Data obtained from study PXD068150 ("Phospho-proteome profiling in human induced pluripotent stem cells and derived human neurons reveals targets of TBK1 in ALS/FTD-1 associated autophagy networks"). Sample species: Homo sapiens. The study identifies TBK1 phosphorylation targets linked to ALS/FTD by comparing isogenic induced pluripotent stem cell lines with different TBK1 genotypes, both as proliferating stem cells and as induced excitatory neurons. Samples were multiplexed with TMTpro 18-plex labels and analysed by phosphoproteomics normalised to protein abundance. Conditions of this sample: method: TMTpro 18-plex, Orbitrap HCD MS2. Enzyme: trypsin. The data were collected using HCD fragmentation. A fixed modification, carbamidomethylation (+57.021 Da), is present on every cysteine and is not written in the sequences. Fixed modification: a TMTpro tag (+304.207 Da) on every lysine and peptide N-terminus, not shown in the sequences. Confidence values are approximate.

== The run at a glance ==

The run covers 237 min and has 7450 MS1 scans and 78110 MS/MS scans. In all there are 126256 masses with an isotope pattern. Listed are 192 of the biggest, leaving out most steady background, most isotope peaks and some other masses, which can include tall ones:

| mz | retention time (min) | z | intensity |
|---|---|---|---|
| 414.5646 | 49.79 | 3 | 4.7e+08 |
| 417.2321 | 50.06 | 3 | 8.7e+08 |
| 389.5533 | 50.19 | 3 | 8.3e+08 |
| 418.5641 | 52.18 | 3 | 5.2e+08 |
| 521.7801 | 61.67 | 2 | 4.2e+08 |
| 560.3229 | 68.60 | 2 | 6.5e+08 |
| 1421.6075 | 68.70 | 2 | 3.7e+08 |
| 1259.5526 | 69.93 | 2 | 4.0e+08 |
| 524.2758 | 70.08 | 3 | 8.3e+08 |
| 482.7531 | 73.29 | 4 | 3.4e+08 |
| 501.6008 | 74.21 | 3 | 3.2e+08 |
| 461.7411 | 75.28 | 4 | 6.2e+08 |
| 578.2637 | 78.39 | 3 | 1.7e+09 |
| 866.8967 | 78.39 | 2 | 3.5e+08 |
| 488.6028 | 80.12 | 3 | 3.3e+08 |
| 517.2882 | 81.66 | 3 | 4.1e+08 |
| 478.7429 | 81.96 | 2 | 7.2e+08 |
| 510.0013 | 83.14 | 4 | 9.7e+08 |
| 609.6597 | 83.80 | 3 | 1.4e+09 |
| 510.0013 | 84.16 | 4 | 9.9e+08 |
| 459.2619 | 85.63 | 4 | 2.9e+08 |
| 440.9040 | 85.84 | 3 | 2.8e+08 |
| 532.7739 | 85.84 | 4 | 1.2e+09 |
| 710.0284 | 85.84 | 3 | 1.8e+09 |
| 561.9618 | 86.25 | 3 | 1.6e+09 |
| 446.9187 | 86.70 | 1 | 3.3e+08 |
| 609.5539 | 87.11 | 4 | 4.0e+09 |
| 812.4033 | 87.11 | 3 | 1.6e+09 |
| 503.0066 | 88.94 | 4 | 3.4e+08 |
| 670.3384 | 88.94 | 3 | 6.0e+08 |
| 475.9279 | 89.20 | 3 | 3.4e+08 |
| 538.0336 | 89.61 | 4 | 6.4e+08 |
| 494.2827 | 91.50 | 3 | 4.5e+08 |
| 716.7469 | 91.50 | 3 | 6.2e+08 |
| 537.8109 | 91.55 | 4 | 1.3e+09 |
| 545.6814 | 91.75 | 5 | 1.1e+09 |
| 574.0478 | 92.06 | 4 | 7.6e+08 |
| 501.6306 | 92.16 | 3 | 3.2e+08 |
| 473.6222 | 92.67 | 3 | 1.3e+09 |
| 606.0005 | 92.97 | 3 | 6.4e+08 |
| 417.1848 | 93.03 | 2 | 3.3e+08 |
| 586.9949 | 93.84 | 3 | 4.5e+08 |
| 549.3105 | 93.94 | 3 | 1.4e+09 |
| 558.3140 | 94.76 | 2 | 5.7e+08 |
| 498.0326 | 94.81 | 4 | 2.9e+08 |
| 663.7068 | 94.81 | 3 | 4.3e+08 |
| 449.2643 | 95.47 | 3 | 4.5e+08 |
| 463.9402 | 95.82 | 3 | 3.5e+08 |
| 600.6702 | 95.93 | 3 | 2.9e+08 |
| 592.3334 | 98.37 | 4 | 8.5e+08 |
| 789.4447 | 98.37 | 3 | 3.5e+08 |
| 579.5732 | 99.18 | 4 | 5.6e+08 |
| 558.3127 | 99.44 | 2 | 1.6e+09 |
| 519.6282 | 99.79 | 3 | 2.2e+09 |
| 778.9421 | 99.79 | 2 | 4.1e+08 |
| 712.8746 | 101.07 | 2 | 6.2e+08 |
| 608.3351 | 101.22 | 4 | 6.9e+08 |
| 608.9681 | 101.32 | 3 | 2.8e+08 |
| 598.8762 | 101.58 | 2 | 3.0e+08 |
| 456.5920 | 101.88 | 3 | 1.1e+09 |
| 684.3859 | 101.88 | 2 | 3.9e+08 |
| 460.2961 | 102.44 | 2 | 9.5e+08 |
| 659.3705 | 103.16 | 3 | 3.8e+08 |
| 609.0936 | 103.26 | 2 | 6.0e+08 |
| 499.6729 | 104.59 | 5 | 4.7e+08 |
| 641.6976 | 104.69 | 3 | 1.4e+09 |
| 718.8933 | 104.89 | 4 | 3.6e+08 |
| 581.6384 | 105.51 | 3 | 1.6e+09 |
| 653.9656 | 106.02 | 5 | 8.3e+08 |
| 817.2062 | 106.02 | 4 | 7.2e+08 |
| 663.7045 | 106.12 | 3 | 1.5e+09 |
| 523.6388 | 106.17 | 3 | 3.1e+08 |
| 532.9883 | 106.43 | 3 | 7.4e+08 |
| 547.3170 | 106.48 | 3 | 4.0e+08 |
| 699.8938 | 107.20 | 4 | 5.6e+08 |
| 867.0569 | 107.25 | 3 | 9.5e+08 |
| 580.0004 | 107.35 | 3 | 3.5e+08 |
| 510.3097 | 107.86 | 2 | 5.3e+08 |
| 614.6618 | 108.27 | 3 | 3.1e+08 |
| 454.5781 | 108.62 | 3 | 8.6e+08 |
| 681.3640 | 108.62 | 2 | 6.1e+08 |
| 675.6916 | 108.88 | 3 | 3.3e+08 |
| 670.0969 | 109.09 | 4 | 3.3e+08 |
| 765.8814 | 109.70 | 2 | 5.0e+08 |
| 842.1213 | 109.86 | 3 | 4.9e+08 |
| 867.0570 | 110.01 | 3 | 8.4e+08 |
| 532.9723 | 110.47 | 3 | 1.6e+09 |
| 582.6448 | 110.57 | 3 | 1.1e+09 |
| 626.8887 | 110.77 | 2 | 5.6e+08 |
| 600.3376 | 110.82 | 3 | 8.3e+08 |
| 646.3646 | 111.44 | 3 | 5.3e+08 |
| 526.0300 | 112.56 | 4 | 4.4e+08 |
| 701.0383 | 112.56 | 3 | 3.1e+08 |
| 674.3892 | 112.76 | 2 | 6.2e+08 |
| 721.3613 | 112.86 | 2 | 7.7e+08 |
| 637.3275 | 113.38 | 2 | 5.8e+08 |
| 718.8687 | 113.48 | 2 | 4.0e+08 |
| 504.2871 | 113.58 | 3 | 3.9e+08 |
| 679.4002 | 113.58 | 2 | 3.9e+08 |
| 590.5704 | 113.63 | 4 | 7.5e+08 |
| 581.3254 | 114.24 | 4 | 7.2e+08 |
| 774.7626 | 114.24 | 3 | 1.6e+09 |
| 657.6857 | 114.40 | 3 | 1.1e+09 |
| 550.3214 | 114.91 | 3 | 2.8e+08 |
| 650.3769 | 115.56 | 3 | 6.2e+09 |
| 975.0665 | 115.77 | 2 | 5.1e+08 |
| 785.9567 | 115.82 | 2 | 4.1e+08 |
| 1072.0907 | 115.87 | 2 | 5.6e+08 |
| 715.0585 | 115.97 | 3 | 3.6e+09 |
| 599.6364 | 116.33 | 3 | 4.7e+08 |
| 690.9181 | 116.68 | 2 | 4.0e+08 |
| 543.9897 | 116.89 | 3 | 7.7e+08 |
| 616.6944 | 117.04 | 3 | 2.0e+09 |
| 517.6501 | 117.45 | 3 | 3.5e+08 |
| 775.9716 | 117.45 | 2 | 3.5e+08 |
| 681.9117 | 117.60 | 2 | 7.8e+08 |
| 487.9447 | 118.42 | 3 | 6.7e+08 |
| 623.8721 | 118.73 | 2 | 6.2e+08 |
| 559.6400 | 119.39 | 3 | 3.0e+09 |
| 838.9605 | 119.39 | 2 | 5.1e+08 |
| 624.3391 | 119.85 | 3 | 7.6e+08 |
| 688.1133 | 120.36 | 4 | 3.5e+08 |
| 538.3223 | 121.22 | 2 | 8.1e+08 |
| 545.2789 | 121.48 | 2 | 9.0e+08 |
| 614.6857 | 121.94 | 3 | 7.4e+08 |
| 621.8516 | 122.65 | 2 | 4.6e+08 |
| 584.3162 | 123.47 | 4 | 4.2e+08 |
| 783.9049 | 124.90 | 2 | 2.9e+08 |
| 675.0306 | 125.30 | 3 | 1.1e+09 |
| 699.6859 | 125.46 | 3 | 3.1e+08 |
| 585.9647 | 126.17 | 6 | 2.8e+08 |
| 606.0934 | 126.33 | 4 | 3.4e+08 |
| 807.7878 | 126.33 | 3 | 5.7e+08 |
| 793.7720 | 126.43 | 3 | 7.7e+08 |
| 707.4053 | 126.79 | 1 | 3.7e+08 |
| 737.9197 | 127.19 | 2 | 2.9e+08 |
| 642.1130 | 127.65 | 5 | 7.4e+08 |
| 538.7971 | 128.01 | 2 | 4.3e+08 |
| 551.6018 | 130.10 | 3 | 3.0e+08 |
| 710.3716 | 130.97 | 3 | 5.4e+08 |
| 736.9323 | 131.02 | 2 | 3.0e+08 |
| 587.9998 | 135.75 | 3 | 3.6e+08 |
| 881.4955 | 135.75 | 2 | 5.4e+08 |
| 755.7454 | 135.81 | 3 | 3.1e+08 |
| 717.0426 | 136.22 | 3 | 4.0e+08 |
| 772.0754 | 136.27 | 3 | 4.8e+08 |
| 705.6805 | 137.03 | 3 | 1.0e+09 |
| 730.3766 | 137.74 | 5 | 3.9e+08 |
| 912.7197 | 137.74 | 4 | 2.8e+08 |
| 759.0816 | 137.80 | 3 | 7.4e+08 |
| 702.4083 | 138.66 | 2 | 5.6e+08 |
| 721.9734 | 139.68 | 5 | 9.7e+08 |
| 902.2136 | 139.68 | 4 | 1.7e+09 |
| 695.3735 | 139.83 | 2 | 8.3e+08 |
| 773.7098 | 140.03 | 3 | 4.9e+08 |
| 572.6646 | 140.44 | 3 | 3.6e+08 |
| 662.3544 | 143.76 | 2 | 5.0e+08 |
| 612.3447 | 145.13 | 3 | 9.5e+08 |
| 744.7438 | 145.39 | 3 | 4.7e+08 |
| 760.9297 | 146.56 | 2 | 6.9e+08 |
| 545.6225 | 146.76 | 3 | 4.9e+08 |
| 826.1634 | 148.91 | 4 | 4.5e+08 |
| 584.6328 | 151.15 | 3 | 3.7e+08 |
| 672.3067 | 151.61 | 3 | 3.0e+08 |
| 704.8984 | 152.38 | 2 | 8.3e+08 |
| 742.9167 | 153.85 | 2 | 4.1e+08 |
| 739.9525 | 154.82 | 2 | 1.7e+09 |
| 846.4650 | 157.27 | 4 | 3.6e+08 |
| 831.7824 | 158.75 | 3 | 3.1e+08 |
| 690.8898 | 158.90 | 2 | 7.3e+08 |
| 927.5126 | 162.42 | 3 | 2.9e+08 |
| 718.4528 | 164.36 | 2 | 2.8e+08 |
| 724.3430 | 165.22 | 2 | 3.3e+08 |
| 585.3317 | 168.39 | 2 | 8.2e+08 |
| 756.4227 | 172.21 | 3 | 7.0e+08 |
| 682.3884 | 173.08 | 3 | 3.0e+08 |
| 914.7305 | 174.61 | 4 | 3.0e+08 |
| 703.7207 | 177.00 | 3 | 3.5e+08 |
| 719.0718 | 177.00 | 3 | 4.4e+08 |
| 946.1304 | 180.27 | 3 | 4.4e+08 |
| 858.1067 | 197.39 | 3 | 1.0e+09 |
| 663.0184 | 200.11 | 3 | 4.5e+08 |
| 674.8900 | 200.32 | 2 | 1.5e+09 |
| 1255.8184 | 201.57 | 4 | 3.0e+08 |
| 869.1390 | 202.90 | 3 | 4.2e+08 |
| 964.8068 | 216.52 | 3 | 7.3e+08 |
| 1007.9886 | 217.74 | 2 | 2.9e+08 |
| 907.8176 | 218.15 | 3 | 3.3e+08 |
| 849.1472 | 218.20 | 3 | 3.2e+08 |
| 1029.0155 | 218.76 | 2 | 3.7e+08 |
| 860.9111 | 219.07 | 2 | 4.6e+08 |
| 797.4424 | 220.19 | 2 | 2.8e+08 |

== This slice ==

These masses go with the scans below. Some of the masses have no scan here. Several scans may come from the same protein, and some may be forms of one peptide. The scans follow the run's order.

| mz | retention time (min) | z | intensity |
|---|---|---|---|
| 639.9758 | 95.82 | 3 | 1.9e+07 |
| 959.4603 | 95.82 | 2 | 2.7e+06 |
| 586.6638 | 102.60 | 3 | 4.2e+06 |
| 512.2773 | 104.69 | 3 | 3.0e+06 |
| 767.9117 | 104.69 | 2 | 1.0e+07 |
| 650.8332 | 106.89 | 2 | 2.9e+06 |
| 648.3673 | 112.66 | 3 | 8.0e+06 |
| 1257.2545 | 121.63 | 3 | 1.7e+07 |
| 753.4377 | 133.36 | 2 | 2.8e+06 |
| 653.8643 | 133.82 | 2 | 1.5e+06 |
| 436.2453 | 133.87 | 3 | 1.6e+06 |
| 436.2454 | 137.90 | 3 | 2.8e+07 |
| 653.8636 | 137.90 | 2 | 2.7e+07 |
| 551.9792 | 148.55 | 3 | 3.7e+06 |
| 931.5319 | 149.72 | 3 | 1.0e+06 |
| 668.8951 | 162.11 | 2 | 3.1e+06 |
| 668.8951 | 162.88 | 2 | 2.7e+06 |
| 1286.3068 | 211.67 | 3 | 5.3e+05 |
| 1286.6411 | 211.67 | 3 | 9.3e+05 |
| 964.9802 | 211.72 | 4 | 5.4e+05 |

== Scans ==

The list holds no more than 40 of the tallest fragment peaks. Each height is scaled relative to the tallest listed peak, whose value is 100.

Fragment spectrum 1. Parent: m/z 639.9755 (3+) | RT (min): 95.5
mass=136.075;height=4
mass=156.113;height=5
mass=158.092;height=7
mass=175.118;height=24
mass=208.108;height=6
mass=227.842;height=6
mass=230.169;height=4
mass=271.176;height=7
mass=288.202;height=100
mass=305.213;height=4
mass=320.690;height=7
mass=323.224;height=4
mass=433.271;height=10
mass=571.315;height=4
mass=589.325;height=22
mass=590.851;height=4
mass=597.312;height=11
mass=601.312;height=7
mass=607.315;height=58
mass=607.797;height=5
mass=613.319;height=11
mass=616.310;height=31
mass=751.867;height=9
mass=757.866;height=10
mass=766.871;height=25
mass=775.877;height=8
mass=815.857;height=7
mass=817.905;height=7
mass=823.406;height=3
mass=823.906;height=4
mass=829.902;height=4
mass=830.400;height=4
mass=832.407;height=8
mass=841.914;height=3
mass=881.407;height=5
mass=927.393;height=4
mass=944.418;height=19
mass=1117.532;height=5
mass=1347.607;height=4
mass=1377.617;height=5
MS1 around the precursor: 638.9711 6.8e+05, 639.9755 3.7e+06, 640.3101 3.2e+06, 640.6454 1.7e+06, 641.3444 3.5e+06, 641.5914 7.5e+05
Marked peaks: y(1) at 175.12, y(2) at 288.20, y(10)^2 at 616.31, b(1) at 433.27, b(5) at 881.41, b(11)^2 at 815.86, y(1)-NH3 at 158.09, y(2)-NH3 at 271.18, y(9)-NH3 at 1117.53, y(10)-NH3^2 at 607.80, b(3)-H3PO4 at 589.33, b(11)-H3PO4^2 at 766.87, b(12)-H3PO4^2 at 823.41, precursor-H3PO4^3 at 607.32, imm. Y at 136.08, cleaved tag at 305.21, b(12)-H3PO4^2 isotope at 823.91
Peptide: QSS[+79.9663]PPRNNYSDLR
P(correct): 0.75
Other contenders: QS[+79.9663]SPPRNNYSDLR - 0.15

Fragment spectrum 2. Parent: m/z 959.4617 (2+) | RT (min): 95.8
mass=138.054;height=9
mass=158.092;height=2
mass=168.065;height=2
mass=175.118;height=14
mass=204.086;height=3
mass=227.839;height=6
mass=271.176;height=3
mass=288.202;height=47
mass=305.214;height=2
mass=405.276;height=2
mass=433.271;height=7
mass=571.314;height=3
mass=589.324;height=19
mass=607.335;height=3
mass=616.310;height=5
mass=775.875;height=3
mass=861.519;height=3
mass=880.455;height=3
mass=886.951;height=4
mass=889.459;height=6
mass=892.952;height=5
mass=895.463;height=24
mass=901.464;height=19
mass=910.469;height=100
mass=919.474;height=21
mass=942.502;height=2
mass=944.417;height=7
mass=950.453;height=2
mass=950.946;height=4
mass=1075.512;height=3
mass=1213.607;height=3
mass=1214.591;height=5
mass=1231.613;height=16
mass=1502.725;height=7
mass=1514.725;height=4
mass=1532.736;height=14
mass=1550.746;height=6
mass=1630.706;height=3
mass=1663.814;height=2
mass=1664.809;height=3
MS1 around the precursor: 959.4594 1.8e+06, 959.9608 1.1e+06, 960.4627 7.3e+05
Marked peaks: y(1) at 175.12, y(2) at 288.20, y(10) at 1231.61, y(10)^2 at 616.31, b(1) at 433.27, b(11) at 1630.71, y(1)-NH3 at 158.09, y(2)-NH3 at 271.18, y(10)-H2O at 1213.61, y(10)-NH3 at 1214.59, b(3)-H3PO4 at 589.32, b(11)-H3PO4 at 1532.74, a(1) at 405.28, precursor-H3PO4^2 at 910.47, precursor-H2O^2 at 950.45, precursor-NH3^2 at 950.95, cleaved tag at 305.21
Peptide: QSS[+79.9663]PPRNNYSDLR
P(correct): 0.85

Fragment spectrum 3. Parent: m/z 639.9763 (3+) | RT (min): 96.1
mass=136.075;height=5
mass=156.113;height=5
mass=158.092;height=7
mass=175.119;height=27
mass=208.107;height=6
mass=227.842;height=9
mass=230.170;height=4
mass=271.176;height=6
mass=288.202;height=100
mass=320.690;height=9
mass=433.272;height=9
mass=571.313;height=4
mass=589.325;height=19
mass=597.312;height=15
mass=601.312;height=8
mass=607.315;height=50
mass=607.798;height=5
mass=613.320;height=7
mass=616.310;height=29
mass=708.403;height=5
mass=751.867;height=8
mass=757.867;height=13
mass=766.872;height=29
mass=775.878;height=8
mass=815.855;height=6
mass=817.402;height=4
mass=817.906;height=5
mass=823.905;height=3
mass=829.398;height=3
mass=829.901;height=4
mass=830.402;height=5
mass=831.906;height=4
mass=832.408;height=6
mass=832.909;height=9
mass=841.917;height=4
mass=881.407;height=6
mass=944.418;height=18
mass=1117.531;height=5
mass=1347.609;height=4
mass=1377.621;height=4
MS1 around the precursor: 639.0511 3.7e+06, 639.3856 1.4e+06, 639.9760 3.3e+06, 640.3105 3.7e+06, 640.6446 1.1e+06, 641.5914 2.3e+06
The same neutral mass as scan 2, in a different charge state and at about the same time. Recurring here: that scan's b(1), y(1), y(2) and y(10)^2.
Marked peaks: y(1) at 175.12, y(2) at 288.20, y(10)^2 at 616.31, b(1) at 433.27, b(5) at 881.41, b(11)^2 at 815.86, y(1)-NH3 at 158.09, y(2)-NH3 at 271.18, y(9)-NH3 at 1117.53, y(10)-NH3^2 at 607.80, b(3)-H3PO4 at 589.33, b(11)-H3PO4^2 at 766.87, precursor-H3PO4^3 at 607.32, imm. Y at 136.08
Peptide: QSS[+79.9663]PPRNNYSDLR
P(correct): 0.75
Other contenders: QS[+79.9663]SPPRNNYSDLR - 0.15

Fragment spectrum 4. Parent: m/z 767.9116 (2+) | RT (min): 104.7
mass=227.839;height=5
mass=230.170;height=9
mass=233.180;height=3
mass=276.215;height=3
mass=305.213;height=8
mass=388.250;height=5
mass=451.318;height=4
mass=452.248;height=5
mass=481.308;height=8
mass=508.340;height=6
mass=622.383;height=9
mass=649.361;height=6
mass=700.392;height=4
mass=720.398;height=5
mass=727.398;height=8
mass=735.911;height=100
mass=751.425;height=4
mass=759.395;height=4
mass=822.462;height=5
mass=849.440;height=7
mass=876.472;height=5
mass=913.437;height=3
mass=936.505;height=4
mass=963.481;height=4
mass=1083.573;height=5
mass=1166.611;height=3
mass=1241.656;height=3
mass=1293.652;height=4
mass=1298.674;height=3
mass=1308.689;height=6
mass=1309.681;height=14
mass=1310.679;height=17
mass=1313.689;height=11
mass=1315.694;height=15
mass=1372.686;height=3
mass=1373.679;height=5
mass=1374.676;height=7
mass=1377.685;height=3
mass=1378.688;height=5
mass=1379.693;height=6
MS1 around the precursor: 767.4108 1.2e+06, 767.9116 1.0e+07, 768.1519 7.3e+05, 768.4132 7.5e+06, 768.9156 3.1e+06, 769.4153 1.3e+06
Marked peaks: y(1) at 451.32, y(2) at 508.34, y(3) at 622.38, y(4) at 751.43, y(5) at 822.46, y(6) at 936.51, y(7) at 1083.57, b(1) at 452.25, b(5) at 913.44, b(3)-CH4SO at 649.36, b(4)-CH4SO at 720.40, b(5)-CH4SO at 849.44, b(6)-CH4SO at 963.48, precursor-CH4SO^2 at 735.91, precursor-NH3^2 at 759.40, cleaved tag at 305.21
Peptide: M[+15.9949]FNAENGK
P(correct): 0.90

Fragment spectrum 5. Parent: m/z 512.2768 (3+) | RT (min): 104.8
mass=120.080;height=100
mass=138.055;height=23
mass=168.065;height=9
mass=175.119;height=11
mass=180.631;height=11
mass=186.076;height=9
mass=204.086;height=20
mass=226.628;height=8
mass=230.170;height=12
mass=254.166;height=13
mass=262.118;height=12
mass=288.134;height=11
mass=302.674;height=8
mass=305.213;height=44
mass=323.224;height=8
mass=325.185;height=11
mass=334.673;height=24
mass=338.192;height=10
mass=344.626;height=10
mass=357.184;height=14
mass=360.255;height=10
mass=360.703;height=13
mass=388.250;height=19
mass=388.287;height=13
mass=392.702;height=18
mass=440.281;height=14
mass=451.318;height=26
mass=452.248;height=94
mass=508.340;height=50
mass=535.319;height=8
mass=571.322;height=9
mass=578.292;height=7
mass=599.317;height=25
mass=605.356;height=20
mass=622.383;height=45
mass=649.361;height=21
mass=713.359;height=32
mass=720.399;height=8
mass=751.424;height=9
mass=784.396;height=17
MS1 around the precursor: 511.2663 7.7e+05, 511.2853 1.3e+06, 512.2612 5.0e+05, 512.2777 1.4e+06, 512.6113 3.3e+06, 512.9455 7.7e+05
The same neutral mass as scan 4, at another charge and at about the same time. Recurring here: scan 4's b(1), y(1), y(2), y(3) and y(4).
Marked peaks: y(1) at 451.32, y(2) at 508.34, y(3) at 622.38, y(4) at 751.42, b(1) at 452.25, b(2) at 599.32, b(3) at 713.36, b(4) at 784.40, y(3)-NH3 at 605.36, b(2)-CH4SO at 535.32, b(3)-CH4SO at 649.36, b(4)-CH4SO at 720.40, a(2) at 571.32, int FN at 262.12, imm. F at 120.08, cleaved tag at 305.21
Peptide: M[+15.9949]FNAENGK
P(correct): 0.99

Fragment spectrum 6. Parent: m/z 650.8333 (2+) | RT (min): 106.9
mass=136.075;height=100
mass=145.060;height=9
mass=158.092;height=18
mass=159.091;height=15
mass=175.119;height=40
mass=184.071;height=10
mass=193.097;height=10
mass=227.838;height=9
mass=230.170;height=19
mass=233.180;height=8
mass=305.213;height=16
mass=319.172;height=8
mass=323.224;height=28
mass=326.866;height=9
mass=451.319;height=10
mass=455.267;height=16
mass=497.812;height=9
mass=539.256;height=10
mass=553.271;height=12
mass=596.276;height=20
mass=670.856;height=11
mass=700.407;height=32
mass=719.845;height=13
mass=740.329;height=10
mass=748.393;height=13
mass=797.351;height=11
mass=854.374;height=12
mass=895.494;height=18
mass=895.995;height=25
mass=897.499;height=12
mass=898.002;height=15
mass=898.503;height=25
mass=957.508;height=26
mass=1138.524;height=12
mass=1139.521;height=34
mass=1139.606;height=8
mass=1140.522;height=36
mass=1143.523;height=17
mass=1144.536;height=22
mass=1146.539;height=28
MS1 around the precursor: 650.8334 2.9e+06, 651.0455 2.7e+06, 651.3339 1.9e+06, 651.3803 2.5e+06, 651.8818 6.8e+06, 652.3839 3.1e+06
Marked peaks: y(1) at 175.12, y(4) at 553.27, b(3) at 748.39, y(1)-NH3 at 158.09, imm. Y at 136.08, imm. W at 159.09, cleaved tag at 305.21
Peptide: WQEYQSR
P(correct): 0.90

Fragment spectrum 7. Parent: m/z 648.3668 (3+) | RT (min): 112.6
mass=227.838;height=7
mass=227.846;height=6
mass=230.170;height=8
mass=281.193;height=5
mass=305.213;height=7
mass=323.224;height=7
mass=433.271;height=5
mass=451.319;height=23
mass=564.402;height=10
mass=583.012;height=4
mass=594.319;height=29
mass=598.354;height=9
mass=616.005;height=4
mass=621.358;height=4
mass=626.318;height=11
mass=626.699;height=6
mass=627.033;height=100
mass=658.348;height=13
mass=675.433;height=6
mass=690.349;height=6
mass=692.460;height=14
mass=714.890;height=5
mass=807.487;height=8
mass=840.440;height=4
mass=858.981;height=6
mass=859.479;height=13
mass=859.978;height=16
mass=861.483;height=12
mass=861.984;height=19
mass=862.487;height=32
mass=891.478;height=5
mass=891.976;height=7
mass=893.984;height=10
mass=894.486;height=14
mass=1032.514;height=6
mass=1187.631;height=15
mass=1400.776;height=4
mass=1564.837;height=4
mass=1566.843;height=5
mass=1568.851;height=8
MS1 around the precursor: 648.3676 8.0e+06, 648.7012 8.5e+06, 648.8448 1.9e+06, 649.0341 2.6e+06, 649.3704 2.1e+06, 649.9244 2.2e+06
Marked peaks: y(1) at 451.32, y(2) at 564.40, y(3) at 692.46, y(4) at 807.49, b(1) at 433.27, b(8)^2 at 626.32, b(9)^2 at 690.35, y(3)-NH3 at 675.43, b(8)-CH4SO at 1187.63, precursor-CH4SO^3 at 627.03, cleaved tag at 305.21
Peptide: QRM[+15.9949]ESALDQLK
P(correct): 0.99

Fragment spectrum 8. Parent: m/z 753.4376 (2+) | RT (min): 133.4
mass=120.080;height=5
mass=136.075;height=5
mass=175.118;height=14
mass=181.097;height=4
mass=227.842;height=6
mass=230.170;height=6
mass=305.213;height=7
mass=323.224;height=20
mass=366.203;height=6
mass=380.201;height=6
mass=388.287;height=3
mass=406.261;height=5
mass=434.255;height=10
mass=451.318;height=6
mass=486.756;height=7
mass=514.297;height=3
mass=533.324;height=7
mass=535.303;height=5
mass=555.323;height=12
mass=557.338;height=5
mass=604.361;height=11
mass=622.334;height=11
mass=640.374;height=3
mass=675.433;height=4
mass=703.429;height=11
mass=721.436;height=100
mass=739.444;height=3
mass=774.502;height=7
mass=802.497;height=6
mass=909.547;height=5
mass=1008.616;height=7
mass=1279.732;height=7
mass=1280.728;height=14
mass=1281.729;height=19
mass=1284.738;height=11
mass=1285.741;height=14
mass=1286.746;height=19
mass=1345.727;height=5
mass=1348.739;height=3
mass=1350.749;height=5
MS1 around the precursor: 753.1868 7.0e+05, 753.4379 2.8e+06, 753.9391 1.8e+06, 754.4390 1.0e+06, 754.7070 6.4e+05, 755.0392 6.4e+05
Marked peaks: y(1) at 175.12, y(5) at 557.34, b(1) at 434.26, b(2) at 533.32, b(3) at 604.36, b(4) at 703.43, b(5) at 802.50, y(6)-CH4SO at 640.37, y(7)-CH4SO at 739.44, y(9)-CH4SO at 909.55, y(10)-CH4SO at 1008.62, a(1) at 406.26, a(4) at 675.43, a(5) at 774.50, precursor-CH4SO^2 at 721.44, cleaved tag at 305.21
Peptide: EVAVVM[+15.9949]PTLAR
P(correct): 0.99

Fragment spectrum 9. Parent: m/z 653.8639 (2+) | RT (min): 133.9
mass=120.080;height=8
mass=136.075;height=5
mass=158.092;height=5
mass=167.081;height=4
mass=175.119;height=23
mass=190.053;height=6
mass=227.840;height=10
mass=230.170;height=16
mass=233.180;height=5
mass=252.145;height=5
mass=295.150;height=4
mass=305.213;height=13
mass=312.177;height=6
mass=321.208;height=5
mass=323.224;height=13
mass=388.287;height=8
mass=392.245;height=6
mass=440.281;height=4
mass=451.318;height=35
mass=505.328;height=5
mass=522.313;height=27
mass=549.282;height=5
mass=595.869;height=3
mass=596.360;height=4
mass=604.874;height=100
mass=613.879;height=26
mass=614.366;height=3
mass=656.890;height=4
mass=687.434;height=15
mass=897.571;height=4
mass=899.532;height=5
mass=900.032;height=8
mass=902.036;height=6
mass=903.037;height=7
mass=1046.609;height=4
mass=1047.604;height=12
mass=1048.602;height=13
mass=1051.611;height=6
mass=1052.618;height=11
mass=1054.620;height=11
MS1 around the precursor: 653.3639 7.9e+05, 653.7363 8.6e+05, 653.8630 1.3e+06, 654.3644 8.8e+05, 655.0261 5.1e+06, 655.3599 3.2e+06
Marked peaks: y(1) at 175.12, y(2) at 312.18, y(4) at 522.31, b(1) at 392.25, b(2) at 505.33, y(1)-NH3 at 158.09, y(2)-NH3 at 295.15, b(4)-H3PO4 at 687.43, b(6)-H3PO4 at 897.57, precursor-H3PO4^2 at 604.87, cleaved tag at 305.21
Peptide: SLLS[+79.9663]PLHR
P(correct): 0.99

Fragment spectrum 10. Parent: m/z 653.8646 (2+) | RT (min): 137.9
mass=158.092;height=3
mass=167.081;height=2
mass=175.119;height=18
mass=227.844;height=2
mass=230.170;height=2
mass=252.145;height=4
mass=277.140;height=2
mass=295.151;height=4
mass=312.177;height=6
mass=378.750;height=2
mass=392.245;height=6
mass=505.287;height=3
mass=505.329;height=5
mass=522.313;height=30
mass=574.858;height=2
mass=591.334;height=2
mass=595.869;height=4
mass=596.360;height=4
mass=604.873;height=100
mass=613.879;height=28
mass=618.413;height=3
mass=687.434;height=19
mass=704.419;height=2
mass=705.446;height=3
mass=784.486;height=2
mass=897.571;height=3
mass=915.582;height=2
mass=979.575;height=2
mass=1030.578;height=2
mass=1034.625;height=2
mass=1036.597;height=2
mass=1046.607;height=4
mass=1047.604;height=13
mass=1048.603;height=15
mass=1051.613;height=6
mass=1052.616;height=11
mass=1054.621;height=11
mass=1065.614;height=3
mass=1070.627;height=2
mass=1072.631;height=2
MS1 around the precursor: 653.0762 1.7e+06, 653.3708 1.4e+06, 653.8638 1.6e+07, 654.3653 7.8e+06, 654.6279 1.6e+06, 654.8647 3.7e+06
Same precursor as scan 9, but 4 min later. The peaks in common include that scan's b(1), b(2), y(1), y(2) and y(4).
Marked peaks: y(1) at 175.12, y(2) at 312.18, y(4) at 522.31, b(1) at 392.25, b(2) at 505.33, b(3) at 618.41, y(1)-NH3 at 158.09, y(2)-NH3 at 295.15, y(4)-NH3 at 505.29, y(5)-H3PO4 at 591.33, y(6)-H3PO4 at 704.42, b(4)-H3PO4 at 687.43, b(5)-H3PO4 at 784.49, b(6)-H3PO4 at 897.57, b(7)-H3PO4 at 1034.63, precursor-H3PO4^2 at 604.87
Peptide: SLLS[+79.9663]PLHR
P(correct): 0.99

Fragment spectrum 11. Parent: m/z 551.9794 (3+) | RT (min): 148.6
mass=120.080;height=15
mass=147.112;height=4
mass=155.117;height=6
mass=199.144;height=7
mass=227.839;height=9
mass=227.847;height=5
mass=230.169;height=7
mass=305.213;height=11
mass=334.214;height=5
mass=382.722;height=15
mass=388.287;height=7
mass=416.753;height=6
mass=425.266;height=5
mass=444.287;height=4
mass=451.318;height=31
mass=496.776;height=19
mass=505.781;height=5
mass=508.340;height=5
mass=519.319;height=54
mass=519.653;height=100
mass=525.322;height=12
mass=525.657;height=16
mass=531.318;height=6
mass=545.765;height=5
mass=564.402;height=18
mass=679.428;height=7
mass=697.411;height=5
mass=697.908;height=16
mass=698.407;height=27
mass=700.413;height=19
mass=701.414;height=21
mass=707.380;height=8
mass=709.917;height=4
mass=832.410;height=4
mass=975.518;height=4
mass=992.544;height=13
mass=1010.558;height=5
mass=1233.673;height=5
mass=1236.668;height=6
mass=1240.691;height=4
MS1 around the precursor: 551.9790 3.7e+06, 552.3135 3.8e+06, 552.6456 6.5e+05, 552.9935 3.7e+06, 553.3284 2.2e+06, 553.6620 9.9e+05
Marked peaks: y(1) at 451.32, y(2) at 564.40, y(3) at 679.43, b(6)^2 at 545.77, b(2)-NH3 at 531.32, b(4)-H3PO4^2 at 382.72, b(6)-H3PO4 at 992.54, b(6)-H3PO4^2 at 496.78, precursor-H3PO4^3 at 519.32, imm. F at 120.08, cleaved tag at 305.21, precursor-H3PO4^3 isotope at 519.65
Peptide: RSFS[+79.9663]LDIK
P(correct): 0.90
Other contenders: RS[+79.9663]FSLDIK - 0.05

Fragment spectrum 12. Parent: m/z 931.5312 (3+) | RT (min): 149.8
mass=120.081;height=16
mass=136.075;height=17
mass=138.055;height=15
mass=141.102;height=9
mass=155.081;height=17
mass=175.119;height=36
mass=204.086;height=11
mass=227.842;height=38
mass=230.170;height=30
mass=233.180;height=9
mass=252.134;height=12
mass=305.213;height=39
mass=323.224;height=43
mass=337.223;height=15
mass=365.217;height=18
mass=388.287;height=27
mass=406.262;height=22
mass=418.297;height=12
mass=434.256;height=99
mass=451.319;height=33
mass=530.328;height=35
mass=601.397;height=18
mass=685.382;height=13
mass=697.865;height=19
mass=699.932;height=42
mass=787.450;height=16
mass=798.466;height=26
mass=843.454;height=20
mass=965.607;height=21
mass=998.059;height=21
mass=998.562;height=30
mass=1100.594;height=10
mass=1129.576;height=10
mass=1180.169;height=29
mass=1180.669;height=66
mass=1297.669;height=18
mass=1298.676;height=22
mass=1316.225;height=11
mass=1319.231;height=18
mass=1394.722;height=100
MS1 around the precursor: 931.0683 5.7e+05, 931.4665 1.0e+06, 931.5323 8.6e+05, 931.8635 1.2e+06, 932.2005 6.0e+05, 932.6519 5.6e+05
Marked peaks: y(1) at 175.12, y(4) at 530.33, y(7) at 843.45, y(10) at 1129.58, y(12) at 1297.67, y(13) at 1394.72, y(13)^2 at 697.87, y(16)^2 at 998.06, y(20)^2 at 1180.17, b(1) at 434.26, b(4) at 685.38, b(5) at 798.47, b(8)^2 at 699.93, a(1) at 406.26, int PG at 155.08, int PPG at 252.13, int PPGL at 365.22, int PAK at 601.40, cleaved tag at 305.21, y(16)^2 isotope at 998.56, y(20)^2 isotope at 1180.67, y(12) isotope at 1298.68
Peptide: EPPGLPAKPPASAQPTDELLR
P(correct): 0.90

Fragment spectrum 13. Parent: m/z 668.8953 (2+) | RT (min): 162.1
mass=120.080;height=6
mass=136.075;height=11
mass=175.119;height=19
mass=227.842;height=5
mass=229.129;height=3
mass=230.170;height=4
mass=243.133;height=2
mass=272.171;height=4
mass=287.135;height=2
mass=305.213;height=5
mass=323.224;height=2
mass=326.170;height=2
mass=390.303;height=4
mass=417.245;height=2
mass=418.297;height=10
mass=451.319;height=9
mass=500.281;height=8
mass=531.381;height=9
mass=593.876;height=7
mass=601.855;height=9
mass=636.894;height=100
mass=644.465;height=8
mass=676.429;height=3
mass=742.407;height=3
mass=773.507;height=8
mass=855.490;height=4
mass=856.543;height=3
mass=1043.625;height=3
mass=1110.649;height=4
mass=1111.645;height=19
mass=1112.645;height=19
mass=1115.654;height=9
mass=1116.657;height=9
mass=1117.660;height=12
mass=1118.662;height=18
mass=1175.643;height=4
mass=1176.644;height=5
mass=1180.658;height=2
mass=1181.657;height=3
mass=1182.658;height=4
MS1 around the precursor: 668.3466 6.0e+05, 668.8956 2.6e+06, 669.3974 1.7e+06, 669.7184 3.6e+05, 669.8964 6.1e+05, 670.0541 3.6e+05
Marked peaks: y(1) at 175.12, y(3) at 417.25, b(1) at 418.30, b(2) at 531.38, b(3) at 644.47, b(4) at 773.51, y(2)-NH3 at 287.14, y(4)-CH4SO at 500.28, y(6)-CH4SO at 742.41, y(7)-CH4SO at 855.49, b(5)-CH4SO at 856.54, a(1) at 390.30, precursor-CH4SO^2 at 636.89, cleaved tag at 305.21
Peptide: LIIEM[+15.9949]LER
P(correct): 0.99

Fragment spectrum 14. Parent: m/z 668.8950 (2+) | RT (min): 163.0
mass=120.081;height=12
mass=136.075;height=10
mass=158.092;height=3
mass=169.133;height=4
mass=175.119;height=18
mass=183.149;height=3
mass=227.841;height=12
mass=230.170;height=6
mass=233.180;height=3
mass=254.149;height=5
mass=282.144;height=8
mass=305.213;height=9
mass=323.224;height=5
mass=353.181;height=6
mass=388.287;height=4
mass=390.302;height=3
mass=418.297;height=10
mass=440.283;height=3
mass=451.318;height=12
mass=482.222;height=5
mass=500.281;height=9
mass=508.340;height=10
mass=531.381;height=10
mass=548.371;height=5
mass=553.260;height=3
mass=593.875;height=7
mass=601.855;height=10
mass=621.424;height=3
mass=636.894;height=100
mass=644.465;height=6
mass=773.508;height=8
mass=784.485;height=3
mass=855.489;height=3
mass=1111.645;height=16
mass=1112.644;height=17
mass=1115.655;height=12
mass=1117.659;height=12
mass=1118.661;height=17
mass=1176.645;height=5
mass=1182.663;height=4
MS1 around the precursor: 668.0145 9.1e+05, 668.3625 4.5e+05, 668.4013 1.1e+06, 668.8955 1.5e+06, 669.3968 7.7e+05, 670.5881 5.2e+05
The same precursor as scan 13. Recurring here: scan 13's b(1), b(2), b(3), b(4) and y(1).
Marked peaks: y(1) at 175.12, b(1) at 418.30, b(2) at 531.38, b(3) at 644.47, b(4) at 773.51, y(1)-NH3 at 158.09, y(4)-CH4SO at 500.28, y(7)-CH4SO at 855.49, a(1) at 390.30, precursor-CH4SO^2 at 636.89, cleaved tag at 305.21
Peptide: LIIEM[+15.9949]LER
P(correct): 0.90

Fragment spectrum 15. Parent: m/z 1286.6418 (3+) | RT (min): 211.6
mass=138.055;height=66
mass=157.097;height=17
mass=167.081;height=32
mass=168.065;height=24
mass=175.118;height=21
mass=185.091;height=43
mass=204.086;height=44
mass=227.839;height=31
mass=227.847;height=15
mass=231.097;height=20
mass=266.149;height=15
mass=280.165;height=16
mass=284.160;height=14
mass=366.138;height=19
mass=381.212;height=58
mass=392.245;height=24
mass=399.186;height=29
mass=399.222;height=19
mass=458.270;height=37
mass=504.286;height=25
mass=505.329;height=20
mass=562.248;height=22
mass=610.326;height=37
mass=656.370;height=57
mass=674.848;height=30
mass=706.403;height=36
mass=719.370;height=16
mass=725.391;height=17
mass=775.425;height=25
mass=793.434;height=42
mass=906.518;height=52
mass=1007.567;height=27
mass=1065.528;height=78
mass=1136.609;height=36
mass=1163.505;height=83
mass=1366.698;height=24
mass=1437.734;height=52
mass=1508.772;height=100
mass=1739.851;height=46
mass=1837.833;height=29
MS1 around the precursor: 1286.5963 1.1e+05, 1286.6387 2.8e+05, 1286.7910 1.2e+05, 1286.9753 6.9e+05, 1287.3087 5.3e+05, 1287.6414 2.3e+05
Marked peaks: y(1) at 175.12, y(4) at 458.27, y(5)^2 at 280.17, y(6) at 656.37, y(10) at 1163.51, y(16) at 1837.83, b(1) at 392.25, b(2) at 505.33, b(5) at 706.40, b(6) at 793.43, b(7) at 906.52, b(8) at 1007.57, b(9) at 1136.61, b(11) at 1366.70, b(12) at 1437.73, b(13) at 1508.77, y(7)-H3PO4 at 725.39, y(10)-H3PO4 at 1065.53, y(16)-H3PO4 at 1739.85, b(6)-H2O at 775.43, int PS-CO at 157.10, int PS-H2O at 167.08, int PS at 185.09, int TE at 231.10, int PSV-H2O at 266.15, int PSV at 284.16, int PSVD at 399.19, int PSLT at 399.22, int PSVDY at 562.25
Peptide: SLGGSSLTETEAAPSLTLPSVDYIPQDS[+79.9663]PTPSVR picked at isotope +1
P(correct): 0.98

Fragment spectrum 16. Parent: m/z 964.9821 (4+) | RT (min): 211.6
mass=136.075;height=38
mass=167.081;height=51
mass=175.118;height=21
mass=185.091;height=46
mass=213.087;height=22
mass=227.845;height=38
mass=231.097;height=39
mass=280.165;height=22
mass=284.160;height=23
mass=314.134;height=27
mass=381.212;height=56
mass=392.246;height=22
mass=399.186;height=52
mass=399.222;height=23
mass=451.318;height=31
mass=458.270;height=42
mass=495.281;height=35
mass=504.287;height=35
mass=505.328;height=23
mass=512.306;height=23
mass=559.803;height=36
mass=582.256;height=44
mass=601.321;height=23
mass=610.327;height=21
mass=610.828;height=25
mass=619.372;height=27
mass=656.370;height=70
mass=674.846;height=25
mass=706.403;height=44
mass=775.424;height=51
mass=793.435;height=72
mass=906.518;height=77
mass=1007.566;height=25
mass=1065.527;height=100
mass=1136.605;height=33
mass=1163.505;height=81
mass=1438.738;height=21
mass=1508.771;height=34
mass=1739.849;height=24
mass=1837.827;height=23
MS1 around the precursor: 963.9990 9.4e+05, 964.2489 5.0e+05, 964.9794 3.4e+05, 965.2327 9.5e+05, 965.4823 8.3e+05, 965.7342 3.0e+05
Marked peaks: y(1) at 175.12, y(4) at 458.27, y(5)^2 at 280.17, y(6) at 656.37, y(10) at 1163.51, y(10)^2 at 582.26, y(16) at 1837.83, b(1) at 392.25, b(2) at 505.33, b(4) at 619.37, b(5) at 706.40, b(6) at 793.44, b(7) at 906.52, b(8) at 1007.57, b(9) at 1136.61, b(13) at 1508.77, y(10)-H3PO4 at 1065.53, y(16)-H3PO4 at 1739.85, b(6)-H2O at 775.42, int PS-H2O at 167.08, int PS at 185.09, int TE-H2O at 213.09, int TE at 231.10, int PSV at 284.16, int PSVD at 399.19, int PSLT at 399.22, int PSLTL at 512.31, imm. Y at 136.08
Peptide: SLGGSSLTETEAAPSLTLPSVDYIPQDS[+79.9663]PTPSVR
P(correct): 0.90

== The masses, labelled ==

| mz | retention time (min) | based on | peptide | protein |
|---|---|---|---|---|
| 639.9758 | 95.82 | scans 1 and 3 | QSS[+79.9663]PPRNNYSDLR (site uncertain) | C6orf132 |
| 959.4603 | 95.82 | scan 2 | QSS[+79.9663]PPRNNYSDLR | C6orf132 |
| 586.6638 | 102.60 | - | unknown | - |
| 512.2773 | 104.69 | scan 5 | M[+15.9949]FNAENGK | TALDO1 |
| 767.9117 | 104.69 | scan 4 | M[+15.9949]FNAENGK | TALDO1 |
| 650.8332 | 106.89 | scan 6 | WQEYQSR | MACF1 |
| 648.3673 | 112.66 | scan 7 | QRM[+15.9949]ESALDQLK | TALDO1 |
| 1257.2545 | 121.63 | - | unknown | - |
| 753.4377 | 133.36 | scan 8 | EVAVVM[+15.9949]PTLAR | C6orf132 |
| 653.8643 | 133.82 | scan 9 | SLLS[+79.9663]PLHR | DUSP16 |
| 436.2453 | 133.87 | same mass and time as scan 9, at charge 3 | SLLS[+79.9663]PLHR | DUSP16 |
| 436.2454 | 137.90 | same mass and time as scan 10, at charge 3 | SLLS[+79.9663]PLHR | DUSP16 |
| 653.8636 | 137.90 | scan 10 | SLLS[+79.9663]PLHR | DUSP16 |
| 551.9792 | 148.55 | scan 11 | RSFS[+79.9663]LDIK (site uncertain) | DUSP16 (or a close relative) |
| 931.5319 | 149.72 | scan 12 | EPPGLPAKPPASAQPTDELLR | C6orf132 |
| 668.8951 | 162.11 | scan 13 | LIIEM[+15.9949]LER | MACF1 |
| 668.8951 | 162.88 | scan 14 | LIIEM[+15.9949]LER | MACF1 |
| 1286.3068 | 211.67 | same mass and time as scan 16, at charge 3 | SLGGSSLTETEAAPSLTLPSVDYIPQDS[+79.9663]PTPSVR | C6orf132 |
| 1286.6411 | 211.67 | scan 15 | SLGGSSLTETEAAPSLTLPSVDYIPQDS[+79.9663]PTPSVR picked at isotope +1 | C6orf132 |
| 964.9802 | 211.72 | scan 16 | SLGGSSLTETEAAPSLTLPSVDYIPQDS[+79.9663]PTPSVR | C6orf132 |

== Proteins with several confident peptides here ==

- Scans 1, 2, 3, 8, 12, 15 and 16: 4 peptides of Uncharacterized protein C6orf132 (C6orf132, Q5T0Z8). These scans cover residues 531-564, 781-791, 805-825 and 1009-1021 of its 1188 residues.
- Scans 4, 5 and 7: 2 peptides of Transaldolase (TALDO1, P37837). These scans cover residues 9-19 and 330-337 of its 337 residues.
- Scans 6, 13 and 14: 2 peptides of Microtubule-actin cross-linking factor 1, isoforms 1/2/3/4/5 (MACF1, Q9UPN3). These scans cover residues 316-322 and 408-415 of its 7388 residues.
- Scans 9, 10 and 11: 2 peptides of Dual specificity protein phosphatase 16 (DUSP16, Q9BY84). These scans cover residues 398-405 and 498-505 of its 665 residues. 1 of the peptides could also come from a close relative.